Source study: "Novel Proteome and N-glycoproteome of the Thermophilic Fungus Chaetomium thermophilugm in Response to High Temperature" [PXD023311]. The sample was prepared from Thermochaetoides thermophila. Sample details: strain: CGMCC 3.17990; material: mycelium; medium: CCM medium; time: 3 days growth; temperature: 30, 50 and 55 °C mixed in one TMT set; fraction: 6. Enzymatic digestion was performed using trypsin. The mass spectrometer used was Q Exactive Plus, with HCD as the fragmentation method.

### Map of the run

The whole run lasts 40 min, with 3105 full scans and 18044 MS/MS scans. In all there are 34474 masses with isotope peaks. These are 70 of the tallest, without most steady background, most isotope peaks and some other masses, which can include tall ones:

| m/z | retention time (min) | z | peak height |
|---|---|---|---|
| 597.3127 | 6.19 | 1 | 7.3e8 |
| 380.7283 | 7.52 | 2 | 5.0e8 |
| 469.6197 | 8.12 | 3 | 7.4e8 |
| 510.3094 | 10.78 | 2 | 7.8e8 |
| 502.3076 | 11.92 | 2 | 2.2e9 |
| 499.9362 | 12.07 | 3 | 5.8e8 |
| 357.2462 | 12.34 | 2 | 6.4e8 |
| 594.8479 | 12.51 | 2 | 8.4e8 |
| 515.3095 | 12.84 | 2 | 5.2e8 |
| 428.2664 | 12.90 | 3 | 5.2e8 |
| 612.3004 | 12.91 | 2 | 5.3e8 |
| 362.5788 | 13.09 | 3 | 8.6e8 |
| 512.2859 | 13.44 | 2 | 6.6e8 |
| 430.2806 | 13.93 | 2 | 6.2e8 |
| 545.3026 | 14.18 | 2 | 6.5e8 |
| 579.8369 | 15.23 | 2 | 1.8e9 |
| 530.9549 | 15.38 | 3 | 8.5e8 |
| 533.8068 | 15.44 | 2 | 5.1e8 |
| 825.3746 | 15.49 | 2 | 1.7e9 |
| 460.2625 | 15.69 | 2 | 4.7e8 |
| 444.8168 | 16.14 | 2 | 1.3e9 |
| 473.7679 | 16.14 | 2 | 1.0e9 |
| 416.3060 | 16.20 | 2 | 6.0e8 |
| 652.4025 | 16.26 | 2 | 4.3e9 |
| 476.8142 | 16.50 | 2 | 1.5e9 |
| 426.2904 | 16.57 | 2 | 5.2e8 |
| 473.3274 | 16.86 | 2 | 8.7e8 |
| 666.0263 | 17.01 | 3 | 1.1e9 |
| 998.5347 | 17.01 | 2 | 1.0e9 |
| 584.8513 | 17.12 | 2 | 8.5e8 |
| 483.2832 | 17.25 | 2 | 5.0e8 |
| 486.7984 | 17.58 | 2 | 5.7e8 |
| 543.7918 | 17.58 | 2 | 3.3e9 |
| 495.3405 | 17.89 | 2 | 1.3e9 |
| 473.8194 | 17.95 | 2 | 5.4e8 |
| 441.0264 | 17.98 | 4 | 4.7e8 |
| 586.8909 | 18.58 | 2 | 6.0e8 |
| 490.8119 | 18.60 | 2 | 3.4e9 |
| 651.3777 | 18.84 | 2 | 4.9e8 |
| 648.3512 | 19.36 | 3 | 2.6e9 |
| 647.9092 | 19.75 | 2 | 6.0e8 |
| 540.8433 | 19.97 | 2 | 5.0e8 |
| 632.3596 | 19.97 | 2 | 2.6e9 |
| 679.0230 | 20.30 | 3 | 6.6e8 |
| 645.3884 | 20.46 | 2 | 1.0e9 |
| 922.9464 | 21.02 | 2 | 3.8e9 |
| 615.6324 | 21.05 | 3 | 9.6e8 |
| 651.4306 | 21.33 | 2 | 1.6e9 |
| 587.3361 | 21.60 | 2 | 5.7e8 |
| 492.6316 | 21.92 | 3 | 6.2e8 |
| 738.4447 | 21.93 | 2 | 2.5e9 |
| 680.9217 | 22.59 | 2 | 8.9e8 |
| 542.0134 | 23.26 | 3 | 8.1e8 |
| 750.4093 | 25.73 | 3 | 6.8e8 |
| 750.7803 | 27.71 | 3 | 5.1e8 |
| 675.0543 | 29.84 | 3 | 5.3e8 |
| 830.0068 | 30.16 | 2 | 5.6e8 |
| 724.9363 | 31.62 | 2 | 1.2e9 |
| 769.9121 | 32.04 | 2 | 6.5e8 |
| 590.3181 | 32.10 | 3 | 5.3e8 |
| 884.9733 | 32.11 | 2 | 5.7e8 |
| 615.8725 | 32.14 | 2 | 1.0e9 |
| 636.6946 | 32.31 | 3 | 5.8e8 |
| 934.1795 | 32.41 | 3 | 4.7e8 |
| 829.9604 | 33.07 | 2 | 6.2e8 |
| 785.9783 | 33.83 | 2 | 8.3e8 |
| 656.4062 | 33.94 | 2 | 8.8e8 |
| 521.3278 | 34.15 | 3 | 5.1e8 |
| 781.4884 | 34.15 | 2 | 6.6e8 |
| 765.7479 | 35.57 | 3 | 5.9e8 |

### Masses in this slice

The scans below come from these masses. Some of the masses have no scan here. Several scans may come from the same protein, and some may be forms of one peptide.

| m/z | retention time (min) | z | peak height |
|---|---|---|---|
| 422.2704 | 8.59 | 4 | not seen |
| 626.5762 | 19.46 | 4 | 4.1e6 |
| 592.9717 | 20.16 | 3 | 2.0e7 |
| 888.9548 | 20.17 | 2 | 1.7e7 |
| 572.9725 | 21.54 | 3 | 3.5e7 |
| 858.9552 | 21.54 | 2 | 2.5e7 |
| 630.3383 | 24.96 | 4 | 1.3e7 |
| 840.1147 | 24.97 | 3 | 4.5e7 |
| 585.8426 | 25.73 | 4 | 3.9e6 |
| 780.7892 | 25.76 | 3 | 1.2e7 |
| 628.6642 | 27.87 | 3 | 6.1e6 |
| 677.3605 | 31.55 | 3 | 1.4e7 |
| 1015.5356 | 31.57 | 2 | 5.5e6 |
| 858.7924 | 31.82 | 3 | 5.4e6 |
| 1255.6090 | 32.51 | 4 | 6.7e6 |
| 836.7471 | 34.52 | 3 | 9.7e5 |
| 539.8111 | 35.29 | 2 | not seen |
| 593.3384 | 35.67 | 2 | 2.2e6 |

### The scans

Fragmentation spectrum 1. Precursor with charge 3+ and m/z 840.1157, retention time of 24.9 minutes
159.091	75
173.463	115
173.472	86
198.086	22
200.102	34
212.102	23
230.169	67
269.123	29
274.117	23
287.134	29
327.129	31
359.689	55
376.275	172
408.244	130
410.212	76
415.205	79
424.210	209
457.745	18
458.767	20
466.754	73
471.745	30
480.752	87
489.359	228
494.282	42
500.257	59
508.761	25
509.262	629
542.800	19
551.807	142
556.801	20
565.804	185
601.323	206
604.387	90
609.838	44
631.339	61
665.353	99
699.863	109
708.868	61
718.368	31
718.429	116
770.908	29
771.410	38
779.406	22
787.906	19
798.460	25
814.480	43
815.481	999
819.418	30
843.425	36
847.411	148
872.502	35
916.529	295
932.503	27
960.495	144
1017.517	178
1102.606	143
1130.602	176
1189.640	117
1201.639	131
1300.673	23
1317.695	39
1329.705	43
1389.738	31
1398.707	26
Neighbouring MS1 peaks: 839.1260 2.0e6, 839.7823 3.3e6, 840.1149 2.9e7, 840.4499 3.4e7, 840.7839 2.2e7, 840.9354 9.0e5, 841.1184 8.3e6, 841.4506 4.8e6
Assignment: (+229.16)-TYHSEIGIAQSWTPNDLK(+229.16) - 0.99
Fragment matches: 376.275 y1+, 489.359 y2+, 604.387 y3+, 718.429 y4+, 815.481 y5+, 408.244 y5++, 916.529 y6+, 458.767 y6++, 1102.606 y7+, 551.807 y7++, 1189.640 y8+, 1317.695 y9+, 494.282 b2+, 631.339 b3+, 718.368 b4+, 359.689 b4++, 847.411 b5+, 424.210 b5++, 960.495 b6+, 480.752 b6++, 1017.517 b7+, 509.262 b7++, 1130.602 b8+, 565.804 b8++, 1201.639 b9+, 601.323 b9++, 1329.705 b10+, 665.353 b10++, 708.868 b11++, 798.460 y5-NH3+, 542.800 y7-H2O++, 1300.673 y9-NH3+, 771.410 y12-NH3++, 415.205 b5-H2O++, 471.745 b6-H2O++, 500.257 b7-H2O++, 556.801 b8-H2O++, 1398.707 b11-H2O+, 699.863 b11-H2O++, 843.425 b13-H2O++, 819.418 a5+, 932.503 a6+, 200.102 AQ internal, 212.102 PN internal, 269.123 AQS-H2O internal, 274.117 SW internal, 287.134 AQS internal, 327.129 PND internal, 159.091 W immonium, 230.169 intact tag

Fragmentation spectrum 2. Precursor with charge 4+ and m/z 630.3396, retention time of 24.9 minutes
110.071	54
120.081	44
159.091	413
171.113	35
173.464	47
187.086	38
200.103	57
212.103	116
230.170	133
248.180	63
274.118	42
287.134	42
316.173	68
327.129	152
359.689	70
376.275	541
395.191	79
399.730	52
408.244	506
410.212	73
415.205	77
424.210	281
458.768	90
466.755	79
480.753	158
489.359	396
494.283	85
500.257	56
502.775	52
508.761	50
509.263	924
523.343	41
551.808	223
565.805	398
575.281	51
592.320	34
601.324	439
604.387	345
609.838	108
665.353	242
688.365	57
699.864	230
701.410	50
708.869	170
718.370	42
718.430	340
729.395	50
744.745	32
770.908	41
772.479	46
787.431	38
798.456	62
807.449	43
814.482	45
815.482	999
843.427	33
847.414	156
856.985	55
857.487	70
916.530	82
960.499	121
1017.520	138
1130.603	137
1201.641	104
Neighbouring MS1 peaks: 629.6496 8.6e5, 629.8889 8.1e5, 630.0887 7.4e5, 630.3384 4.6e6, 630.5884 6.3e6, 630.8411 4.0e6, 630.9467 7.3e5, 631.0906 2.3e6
The same neutral mass as scan 1, at another charge and at about the same time. Shared peaks include scan 1's y2+, y3+, y4+, y5+, y5++, y6+, y6++ and y7++.
Assignment: (+229.16)-TYHSEIGIAQSWTPNDLK(+229.16) - 0.99
Fragment matches: 376.275 y1+, 489.359 y2+, 604.387 y3+, 718.430 y4+, 815.482 y5+, 408.244 y5++, 916.530 y6+, 458.768 y6++, 551.808 y7++, 494.283 b2+, 316.173 b3++, 718.370 b4+, 359.689 b4++, 847.414 b5+, 424.210 b5++, 960.499 b6+, 480.753 b6++, 1017.520 b7+, 509.263 b7++, 1130.603 b8+, 565.805 b8++, 1201.641 b9+, 601.324 b9++, 665.353 b10++, 708.869 b11++, 798.456 y5-NH3+, 399.730 y5-NH3++, 415.205 b5-H2O++, 500.257 b7-H2O++, 592.320 b9-H2O++, 699.864 b11-H2O++, 843.427 b13-H2O++, 171.113 IG internal, 200.103 AQ internal, 212.103 PN internal, 274.118 SW internal, 287.134 AQS internal, 327.129 PND internal, 110.071 H immonium, 159.091 W immonium, 230.170 intact tag

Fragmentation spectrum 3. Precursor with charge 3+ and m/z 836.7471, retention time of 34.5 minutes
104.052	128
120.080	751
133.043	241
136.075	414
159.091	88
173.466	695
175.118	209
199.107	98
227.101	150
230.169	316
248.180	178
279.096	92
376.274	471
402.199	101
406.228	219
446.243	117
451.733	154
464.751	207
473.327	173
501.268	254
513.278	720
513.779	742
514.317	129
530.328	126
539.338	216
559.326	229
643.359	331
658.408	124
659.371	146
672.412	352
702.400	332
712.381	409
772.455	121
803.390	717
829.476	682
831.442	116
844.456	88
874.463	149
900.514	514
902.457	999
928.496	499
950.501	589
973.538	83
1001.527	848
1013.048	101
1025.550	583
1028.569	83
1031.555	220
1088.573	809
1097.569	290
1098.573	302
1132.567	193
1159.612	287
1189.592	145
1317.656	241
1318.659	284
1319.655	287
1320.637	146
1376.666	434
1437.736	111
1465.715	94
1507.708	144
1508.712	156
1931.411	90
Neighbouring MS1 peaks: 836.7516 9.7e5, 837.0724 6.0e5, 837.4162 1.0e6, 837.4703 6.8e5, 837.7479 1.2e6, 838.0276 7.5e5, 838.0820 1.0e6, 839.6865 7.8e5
Assignment: (+229.16)-GNIEC(+57.02)VVMGC(+57.02)AGMAGLEEIIR - 0.99
Fragment matches: 175.118 y1+, 530.328 y4+, 659.371 y5+, 772.455 y6+, 829.476 y7+, 900.514 y8+, 1031.555 y9+, 1088.573 y10+, 1159.612 y11+, 1376.666 y13+, 1507.708 y14+, 514.317 b3+, 643.359 b4+, 803.390 b5+, 902.457 b6+, 1001.527 b7+, 1132.567 b8+, 1189.592 b9+, 874.463 a6+, 973.538 a7+, 104.052 M immonium, 133.043 C(cam) immonium, 230.169 intact tag, 1508.712 y14+ isotope

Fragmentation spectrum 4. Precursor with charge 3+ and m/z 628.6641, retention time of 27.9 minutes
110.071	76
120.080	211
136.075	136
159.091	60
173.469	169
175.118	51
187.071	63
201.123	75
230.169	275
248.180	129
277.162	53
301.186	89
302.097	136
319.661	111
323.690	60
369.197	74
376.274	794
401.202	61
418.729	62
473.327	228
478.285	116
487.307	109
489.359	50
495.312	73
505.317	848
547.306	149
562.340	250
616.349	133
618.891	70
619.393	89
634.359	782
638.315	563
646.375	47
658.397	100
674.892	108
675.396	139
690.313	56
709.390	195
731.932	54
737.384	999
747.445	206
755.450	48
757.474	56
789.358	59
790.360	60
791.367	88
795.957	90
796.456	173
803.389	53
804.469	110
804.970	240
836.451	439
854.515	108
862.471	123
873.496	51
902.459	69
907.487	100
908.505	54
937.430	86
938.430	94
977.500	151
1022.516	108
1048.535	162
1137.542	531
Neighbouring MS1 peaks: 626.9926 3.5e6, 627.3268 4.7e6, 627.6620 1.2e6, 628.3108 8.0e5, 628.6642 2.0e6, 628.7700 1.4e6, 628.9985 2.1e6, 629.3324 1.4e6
Assignment: (+229.16)-TFC(+57.02)VVADDLQ(+0.98)EK(+229.16) - 0.99
Fragment matches: 376.274 y1+, 505.317 y2+, 634.359 y3+, 747.445 y4+, 862.471 y5+, 977.500 y6+, 1048.535 y7+, 478.285 b2+, 638.315 b3+, 737.384 b4+, 836.451 b5+, 907.487 b6+, 1022.516 b7+, 1137.542 b8+, 487.307 y2-H2O+, 616.349 y3-H2O+, 709.390 a4+, 187.071 AD internal, 302.097 ADD internal, 120.080 F immonium, 230.169 intact tag

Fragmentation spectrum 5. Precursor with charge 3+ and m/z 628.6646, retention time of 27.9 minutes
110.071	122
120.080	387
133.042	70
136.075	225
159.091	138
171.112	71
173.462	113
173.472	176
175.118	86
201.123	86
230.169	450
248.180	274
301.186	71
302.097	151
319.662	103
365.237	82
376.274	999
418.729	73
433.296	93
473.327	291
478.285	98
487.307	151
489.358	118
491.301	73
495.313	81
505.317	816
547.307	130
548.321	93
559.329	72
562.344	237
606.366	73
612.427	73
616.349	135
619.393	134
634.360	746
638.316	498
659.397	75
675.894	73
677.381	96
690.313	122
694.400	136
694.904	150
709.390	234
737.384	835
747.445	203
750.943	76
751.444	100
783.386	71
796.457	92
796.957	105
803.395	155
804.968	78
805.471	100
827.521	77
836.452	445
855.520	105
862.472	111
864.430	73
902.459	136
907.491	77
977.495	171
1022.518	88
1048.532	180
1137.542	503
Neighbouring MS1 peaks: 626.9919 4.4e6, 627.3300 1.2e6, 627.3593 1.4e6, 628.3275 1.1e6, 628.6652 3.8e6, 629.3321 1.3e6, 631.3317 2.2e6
Same precursor as scan 4 and at about the same time. The peaks in common include that scan's b8+, y1+, y2+, y3+, y4+, y5+, y6+ and y7+.
Assignment: (+229.16)-TFC(+57.02)VVADDLQ(+0.98)EK(+229.16) - 0.99
Fragment matches: 376.274 y1+, 505.317 y2+, 634.360 y3+, 747.445 y4+, 862.472 y5+, 977.495 y6+, 1048.532 y7+, 478.285 b2+, 638.316 b3+, 737.384 b4+, 836.452 b5+, 907.491 b6+, 1022.518 b7+, 1137.542 b8+, 487.307 y2-H2O+, 616.349 y3-H2O+, 709.390 a4+, 171.112 VA internal, 302.097 ADD internal, 120.080 F immonium, 133.042 C(cam) immonium, 230.169 intact tag

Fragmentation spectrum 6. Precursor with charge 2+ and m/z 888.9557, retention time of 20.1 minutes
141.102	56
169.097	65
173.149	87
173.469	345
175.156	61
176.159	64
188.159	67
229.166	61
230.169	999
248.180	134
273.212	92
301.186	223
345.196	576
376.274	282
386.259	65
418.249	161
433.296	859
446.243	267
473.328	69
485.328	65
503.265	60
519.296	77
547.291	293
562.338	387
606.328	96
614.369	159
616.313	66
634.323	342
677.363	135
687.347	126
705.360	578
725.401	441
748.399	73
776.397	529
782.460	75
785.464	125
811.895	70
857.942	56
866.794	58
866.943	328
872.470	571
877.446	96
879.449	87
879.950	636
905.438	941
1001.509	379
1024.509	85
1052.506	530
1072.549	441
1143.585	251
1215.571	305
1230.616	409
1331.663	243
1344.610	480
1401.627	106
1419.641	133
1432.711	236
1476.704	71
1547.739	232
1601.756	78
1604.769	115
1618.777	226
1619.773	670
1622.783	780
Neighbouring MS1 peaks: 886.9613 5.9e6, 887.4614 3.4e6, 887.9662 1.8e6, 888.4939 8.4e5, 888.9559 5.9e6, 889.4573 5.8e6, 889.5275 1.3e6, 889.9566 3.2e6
Assignment: (+229.16)-DTTSAAEFYEGK(+229.16) - 0.99
Fragment matches: 376.274 y1+, 433.296 y2+, 562.338 y3+, 725.401 y4+, 872.470 y5+, 1001.509 y6+, 1072.549 y7+, 1143.585 y8+, 1230.616 y9+, 1331.663 y10+, 1432.711 y11+, 345.196 b1+, 446.243 b2+, 547.291 b3+, 634.323 b4+, 705.360 b5+, 776.397 b6+, 905.438 b7+, 1052.506 b8+, 1215.571 b9+, 1344.610 b10+, 1401.627 b11+, 616.313 b4-H2O+, 687.347 b5-H2O+, 418.249 a2+, 519.296 a3+, 606.328 a4+, 677.363 a5+, 748.399 a6+, 877.446 a7+, 1024.509 a8+, 879.950 precursor-H2O++, 230.169 intact tag

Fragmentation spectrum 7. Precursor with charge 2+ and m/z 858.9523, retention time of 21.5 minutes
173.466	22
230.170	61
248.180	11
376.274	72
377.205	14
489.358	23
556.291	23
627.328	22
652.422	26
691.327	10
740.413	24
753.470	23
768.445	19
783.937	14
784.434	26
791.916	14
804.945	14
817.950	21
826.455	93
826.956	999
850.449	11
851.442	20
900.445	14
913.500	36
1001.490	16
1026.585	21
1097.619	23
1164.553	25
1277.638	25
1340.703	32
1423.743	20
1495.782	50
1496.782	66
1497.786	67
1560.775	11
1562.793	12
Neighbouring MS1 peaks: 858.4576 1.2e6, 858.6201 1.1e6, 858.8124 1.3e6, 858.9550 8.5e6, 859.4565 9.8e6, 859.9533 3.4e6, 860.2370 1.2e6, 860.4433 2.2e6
Assignment: (+229.16)-M(+15.99)GGEALC(+57.02)TYIK(+229.16) - 0.90
Fragment matches: 376.274 y1+, 489.358 y2+, 652.422 y3+, 753.470 y4+, 913.500 y5+, 1026.585 y6+, 1097.619 y7+, 1340.703 y10+, 377.205 b1+, 691.327 b5+, 556.291 b4-CH4SO+, 627.328 b5-CH4SO+, 740.413 b6-CH4SO+, 900.445 b7-CH4SO+, 1001.490 b8-CH4SO+, 1164.553 b9-CH4SO+, 1277.638 b10-CH4SO+, 826.956 precursor-CH4SO++, 850.449 precursor-NH3++, 230.170 intact tag

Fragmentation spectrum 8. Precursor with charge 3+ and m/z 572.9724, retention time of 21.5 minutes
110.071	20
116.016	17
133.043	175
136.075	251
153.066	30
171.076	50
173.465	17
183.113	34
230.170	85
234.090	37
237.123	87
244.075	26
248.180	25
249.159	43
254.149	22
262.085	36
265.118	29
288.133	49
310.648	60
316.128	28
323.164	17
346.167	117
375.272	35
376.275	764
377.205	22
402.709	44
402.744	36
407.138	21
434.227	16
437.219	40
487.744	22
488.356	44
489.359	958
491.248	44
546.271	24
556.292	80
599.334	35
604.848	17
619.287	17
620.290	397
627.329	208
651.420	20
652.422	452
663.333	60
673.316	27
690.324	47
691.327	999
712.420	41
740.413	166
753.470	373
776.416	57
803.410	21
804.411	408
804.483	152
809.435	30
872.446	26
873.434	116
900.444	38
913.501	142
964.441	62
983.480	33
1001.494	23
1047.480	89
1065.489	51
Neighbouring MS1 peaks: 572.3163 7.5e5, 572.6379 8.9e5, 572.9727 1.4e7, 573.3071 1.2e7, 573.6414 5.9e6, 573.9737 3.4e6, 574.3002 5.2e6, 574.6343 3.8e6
The same neutral mass as scan 7, in a different charge state and at about the same time. The peaks in common include scan 7's b1+, b5+, y1+, y2+, y3+, y4+ and y5+.
Assignment: (+229.16)-M(+15.99)GGEALC(+57.02)TYIK(+229.16) - 0.99
Fragment matches: 376.275 y1+, 489.359 y2+, 652.422 y3+, 753.470 y4+, 913.501 y5+, 377.205 b1+, 434.227 b2+, 491.248 b3+, 620.290 b4+, 691.327 b5+, 804.411 b6+, 964.441 b7+, 1065.489 b8+, 556.292 b4-CH4SO+, 627.329 b5-CH4SO+, 673.316 b5-H2O+, 740.413 b6-CH4SO+, 900.444 b7-CH4SO+, 1001.494 b8-CH4SO+, 1047.480 b8-H2O+, 663.333 a5+, 776.416 a6+, 234.090 C(+57.02)T-CO internal, 237.123 TY-CO internal, 244.075 C(+57.02)T-H2O internal, 262.085 C(+57.02)T internal, 265.118 TY internal, 133.043 C(cam) immonium, 136.075 Y immonium, 230.170 intact tag

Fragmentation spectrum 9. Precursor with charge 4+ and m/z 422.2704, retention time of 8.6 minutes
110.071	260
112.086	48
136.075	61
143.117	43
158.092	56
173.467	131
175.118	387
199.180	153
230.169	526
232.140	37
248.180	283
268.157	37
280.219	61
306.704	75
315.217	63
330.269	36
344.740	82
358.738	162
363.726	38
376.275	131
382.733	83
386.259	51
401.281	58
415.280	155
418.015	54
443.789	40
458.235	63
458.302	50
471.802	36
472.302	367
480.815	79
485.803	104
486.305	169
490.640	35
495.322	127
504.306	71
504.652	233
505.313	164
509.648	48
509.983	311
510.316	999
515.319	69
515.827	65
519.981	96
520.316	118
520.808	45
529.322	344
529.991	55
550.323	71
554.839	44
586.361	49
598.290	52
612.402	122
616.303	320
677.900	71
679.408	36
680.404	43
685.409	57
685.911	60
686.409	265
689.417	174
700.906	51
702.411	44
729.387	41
Assignment: (+229.16)-K(+229.16)ELNNPK(+229.16)R - 0.65; (+229.16)-K(+229.16)EINNPK(+229.16)R - 0.35
Fragment matches, assuming the first: 175.118 y1+, 315.217 y3++, 485.803 y6++, 550.323 y7++, 358.738 b2++, 415.280 b3++, 472.302 b4++, 529.322 b5++, 504.652 b7+++, 158.092 y1-NH3+, 612.402 y3-NH3+, 306.704 y3-NH3++, 363.726 y4-NH3++, 520.316 b5-H2O++, 520.808 b5-NH3++, 418.015 precursor-NH3++++, 112.086 R-NH3 immonium, 230.169 intact tag

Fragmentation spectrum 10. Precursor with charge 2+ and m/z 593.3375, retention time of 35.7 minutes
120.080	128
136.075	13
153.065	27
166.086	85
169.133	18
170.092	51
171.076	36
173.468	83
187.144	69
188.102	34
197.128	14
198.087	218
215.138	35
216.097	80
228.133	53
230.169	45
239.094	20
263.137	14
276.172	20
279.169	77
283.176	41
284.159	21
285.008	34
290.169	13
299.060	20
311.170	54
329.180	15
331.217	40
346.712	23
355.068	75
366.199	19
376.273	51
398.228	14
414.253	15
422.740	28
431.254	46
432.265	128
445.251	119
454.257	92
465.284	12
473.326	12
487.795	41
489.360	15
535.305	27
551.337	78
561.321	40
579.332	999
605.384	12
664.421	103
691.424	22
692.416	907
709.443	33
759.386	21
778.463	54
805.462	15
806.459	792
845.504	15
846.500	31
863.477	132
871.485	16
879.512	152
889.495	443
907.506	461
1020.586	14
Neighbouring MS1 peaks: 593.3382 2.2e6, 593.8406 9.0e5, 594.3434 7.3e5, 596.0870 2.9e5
Assignment: (+229.16)-TTFINTLF - 0.99
Fragment matches: 166.086 y1+, 279.169 y2+, 331.217 b1+, 432.265 b2+, 579.332 b3+, 692.416 b4+, 806.459 b5+, 907.506 b6+, 1020.586 b7+, 414.253 b2-H2O+, 561.321 b3-H2O+, 889.495 b6-H2O+, 551.337 a3+, 664.421 a4+, 778.463 a5+, 879.512 a6+, 187.144 TL-CO internal, 188.102 NT-CO internal, 197.128 TL-H2O internal, 198.087 NT-H2O internal, 215.138 TL internal, 216.097 NT internal, 228.133 IN internal, 311.170 INT-H2O internal, 329.180 INT internal, 120.080 F immonium, 230.169 intact tag

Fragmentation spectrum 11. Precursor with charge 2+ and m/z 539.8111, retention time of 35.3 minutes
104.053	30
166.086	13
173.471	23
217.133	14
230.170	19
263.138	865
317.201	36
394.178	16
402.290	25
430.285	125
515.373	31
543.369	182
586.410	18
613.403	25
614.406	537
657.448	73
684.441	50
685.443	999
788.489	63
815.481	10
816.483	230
Assignment: (+229.16)-SLIAAMPF - 0.99
Fragment matches: 166.086 y1+, 263.138 y2+, 394.178 y3+, 317.201 b1+, 430.285 b2+, 543.369 b3+, 614.406 b4+, 685.443 b5+, 816.483 b6+, 402.290 a2+, 515.373 a3+, 586.410 a4+, 657.448 a5+, 788.489 a6+, 104.053 M immonium, 230.170 intact tag

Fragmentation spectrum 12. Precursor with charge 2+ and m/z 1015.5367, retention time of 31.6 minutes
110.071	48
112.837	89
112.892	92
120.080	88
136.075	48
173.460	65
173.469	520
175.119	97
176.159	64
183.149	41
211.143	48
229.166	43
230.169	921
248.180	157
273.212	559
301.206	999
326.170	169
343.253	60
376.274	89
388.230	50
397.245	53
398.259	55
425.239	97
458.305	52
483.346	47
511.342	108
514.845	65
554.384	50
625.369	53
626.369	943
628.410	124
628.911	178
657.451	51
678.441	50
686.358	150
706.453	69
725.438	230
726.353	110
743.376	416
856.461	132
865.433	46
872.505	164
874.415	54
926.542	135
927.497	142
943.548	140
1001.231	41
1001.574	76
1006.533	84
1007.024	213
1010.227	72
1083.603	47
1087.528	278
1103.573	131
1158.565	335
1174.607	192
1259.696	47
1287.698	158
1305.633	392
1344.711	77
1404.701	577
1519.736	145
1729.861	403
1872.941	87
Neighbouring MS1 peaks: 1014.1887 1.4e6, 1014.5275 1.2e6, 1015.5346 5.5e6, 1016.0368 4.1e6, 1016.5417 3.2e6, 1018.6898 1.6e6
Assignment: (+229.16)-APLDVFAC(+57.02)AIGPNSGVGR - 0.99
Fragment matches: 175.119 y1+, 388.230 y4+, 686.358 y7+, 743.376 y8+, 856.461 y9+, 927.497 y10+, 1087.528 y11+, 1158.565 y12+, 1305.633 y13+, 1404.701 y14+, 1519.736 y15+, 1729.861 y17+, 865.433 y17++, 301.206 b1+, 398.259 b2+, 511.342 b3+, 626.369 b4+, 725.438 b5+, 872.505 b6+, 943.548 b7+, 1103.573 b8+, 1174.607 b9+, 1287.698 b10+, 1344.711 b11+, 726.353 y8-NH3+, 273.212 a1+, 483.346 a3+, 1259.696 a10+, 1006.533 precursor-H2O++, 1007.024 precursor-NH3++, 183.149 PL-CO internal, 211.143 PL internal, 326.170 PLD internal, 425.239 PLDV internal, 120.080 F immonium, 230.169 intact tag

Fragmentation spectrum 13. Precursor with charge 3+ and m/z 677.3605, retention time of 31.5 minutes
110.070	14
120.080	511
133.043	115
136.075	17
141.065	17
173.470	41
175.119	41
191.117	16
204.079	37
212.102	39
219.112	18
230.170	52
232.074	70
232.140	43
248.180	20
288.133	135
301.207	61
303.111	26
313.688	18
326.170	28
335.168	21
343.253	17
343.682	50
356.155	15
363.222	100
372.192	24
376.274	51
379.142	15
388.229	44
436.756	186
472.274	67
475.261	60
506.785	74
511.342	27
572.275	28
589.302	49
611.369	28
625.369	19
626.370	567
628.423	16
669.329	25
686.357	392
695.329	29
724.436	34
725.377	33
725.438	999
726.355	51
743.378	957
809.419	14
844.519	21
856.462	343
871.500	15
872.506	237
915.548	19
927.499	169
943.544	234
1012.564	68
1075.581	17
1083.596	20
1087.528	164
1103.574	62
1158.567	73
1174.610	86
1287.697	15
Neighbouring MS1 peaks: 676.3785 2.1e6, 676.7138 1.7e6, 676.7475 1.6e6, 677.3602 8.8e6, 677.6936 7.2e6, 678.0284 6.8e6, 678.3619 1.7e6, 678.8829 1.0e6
The same neutral mass as scan 12, in a different charge state and at about the same time. Recurring here: scan 12's y1+, y4+, y7+, y8+, y9+, y10+, y11+ and y12+.
Assignment: (+229.16)-APLDVFAC(+57.02)AIGPNSGVGR - 0.99
Fragment matches: 175.119 y1+, 232.140 y2+, 388.229 y4+, 475.261 y5+, 589.302 y6+, 686.357 y7+, 343.682 y7++, 743.378 y8+, 372.192 y8++, 856.462 y9+, 927.499 y10+, 1087.528 y11+, 1158.567 y12+, 301.207 b1+, 511.342 b3+, 626.370 b4+, 725.438 b5+, 872.506 b6+, 943.544 b7+, 1103.574 b8+, 1174.610 b9+, 1287.697 b10+, 572.275 y6-NH3+, 669.329 y7-NH3+, 335.168 y7-NH3++, 726.355 y8-NH3+, 915.548 a7+, 1075.581 a8+, 191.117 FA-CO internal, 204.079 AC(+57.02)-CO internal, 212.102 PN internal, 219.112 FA internal, 232.074 AC(+57.02) internal, 303.111 AC(+57.02)A internal, 326.170 PLD internal, 356.155 GPNS internal, 379.142 FAC(+57.02) internal, 120.080 F immonium, 133.043 C(cam) immonium, 230.170 intact tag

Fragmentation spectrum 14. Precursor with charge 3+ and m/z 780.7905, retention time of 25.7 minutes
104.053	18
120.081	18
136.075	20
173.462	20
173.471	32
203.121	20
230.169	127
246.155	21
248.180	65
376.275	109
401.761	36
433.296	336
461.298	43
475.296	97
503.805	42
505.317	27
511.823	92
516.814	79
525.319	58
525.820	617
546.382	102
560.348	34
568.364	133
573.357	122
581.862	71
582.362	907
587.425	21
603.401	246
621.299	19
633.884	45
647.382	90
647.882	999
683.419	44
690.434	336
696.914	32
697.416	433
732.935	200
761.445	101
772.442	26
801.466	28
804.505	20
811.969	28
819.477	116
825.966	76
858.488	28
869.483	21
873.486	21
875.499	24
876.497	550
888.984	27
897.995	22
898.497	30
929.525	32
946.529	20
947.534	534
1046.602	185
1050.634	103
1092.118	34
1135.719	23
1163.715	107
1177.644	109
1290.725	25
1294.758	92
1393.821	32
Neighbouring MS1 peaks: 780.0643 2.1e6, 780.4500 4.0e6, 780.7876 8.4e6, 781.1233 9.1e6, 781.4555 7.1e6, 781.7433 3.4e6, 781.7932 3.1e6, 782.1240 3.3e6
Assignment: (+229.16)-K(+229.16)GASFTIMVAGESGLGK(+229.16) - 0.99
Fragment matches: 376.275 y1+, 433.296 y2+, 546.382 y3+, 603.401 y4+, 690.434 y5+, 819.477 y6+, 876.497 y7+, 947.534 y8+, 1046.602 y9+, 1177.644 y10+, 1290.725 y11+, 587.425 b1+, 401.761 b4++, 475.296 b5++, 1050.634 b6+, 525.820 b6++, 1163.715 b7+, 582.362 b7++, 1294.758 b8+, 647.882 b8++, 1393.821 b9+, 697.416 b9++, 732.935 b10++, 761.445 b11++, 825.966 b12++, 869.483 b13++, 897.995 b14++, 801.466 y6-H2O+, 858.488 y7-H2O+, 929.525 y8-H2O+, 516.814 b6-H2O++, 573.357 b7-H2O++, 888.984 b14-H2O++, 1135.719 a7+, 104.053 M immonium, 120.081 F immonium, 230.169 intact tag, 898.497 b14++ isotope

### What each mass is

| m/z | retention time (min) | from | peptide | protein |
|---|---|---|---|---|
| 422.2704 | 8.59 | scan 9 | (+229.16)-K(+229.16)ELNNPK(+229.16)R (I or L uncertain) | Methyltransferase-like protein (G0S816) |
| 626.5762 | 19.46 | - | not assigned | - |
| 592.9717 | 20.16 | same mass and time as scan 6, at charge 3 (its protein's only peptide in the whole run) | (+229.16)-DTTSAAEFYEGK(+229.16) | Uncharacterized protein (G0S070) (rests on one peptide) |
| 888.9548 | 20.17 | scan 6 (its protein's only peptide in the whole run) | (+229.16)-DTTSAAEFYEGK(+229.16) | Uncharacterized protein (G0S070) (rests on one peptide) |
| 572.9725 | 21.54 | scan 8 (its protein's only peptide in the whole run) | (+229.16)-M(+15.99)GGEALC(+57.02)TYIK(+229.16) | Alkaline protease-like protein (G0S9Y5) (rests on one peptide) |
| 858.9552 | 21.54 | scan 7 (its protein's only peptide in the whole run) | (+229.16)-M(+15.99)GGEALC(+57.02)TYIK(+229.16) | Alkaline protease-like protein (G0S9Y5) (rests on one peptide) |
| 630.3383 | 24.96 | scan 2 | (+229.16)-TYHSEIGIAQSWTPNDLK(+229.16) | Methyltransferase-like protein (G0S816) |
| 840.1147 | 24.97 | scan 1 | (+229.16)-TYHSEIGIAQSWTPNDLK(+229.16) | Methyltransferase-like protein (G0S816) |
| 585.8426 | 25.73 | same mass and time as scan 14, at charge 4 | (+229.16)-K(+229.16)GASFTIMVAGESGLGK(+229.16) | Putative GTP binding protein (G0SF92) |
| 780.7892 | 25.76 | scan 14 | (+229.16)-K(+229.16)GASFTIMVAGESGLGK(+229.16) | Putative GTP binding protein (G0SF92) |
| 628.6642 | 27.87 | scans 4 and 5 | (+229.16)-TFC(+57.02)VVADDLQ(+0.98)EK(+229.16) | Methyltransferase-like protein (G0S816) |
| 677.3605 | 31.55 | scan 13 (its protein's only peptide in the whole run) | (+229.16)-APLDVFAC(+57.02)AIGPNSGVGR | Putative FAD binding protein (G0S8K4) (rests on one peptide) |
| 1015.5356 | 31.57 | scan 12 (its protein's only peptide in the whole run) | (+229.16)-APLDVFAC(+57.02)AIGPNSGVGR | Putative FAD binding protein (G0S8K4) (rests on one peptide) |
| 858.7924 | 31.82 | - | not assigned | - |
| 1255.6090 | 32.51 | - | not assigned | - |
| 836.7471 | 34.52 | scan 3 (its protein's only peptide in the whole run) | (+229.16)-GNIEC(+57.02)VVMGC(+57.02)AGMAGLEEIIR | Hydantoin racemase-like protein (G0SAD4) (rests on one peptide) |
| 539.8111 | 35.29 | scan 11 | (+229.16)-SLIAAMPF | Putative GTP binding protein (G0SF92) |
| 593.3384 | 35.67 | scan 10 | (+229.16)-TTFINTLF | Putative GTP binding protein (G0SF92) |

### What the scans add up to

- Scans 1, 2, 4, 5 and 9: 3 peptides of Methyltransferase-like protein (CTHT_0029030, G0S816, Chaetomium thermophilum). These scans cover residues 70-87, 249-260 and 331-338 of its 355 residues.
- Scans 10, 11 and 14: 3 peptides of Putative GTP binding protein (CTHT_0061230, G0SF92, Chaetomium thermophilum). These scans cover residues 28-52 and 223-230 of its 385 residues.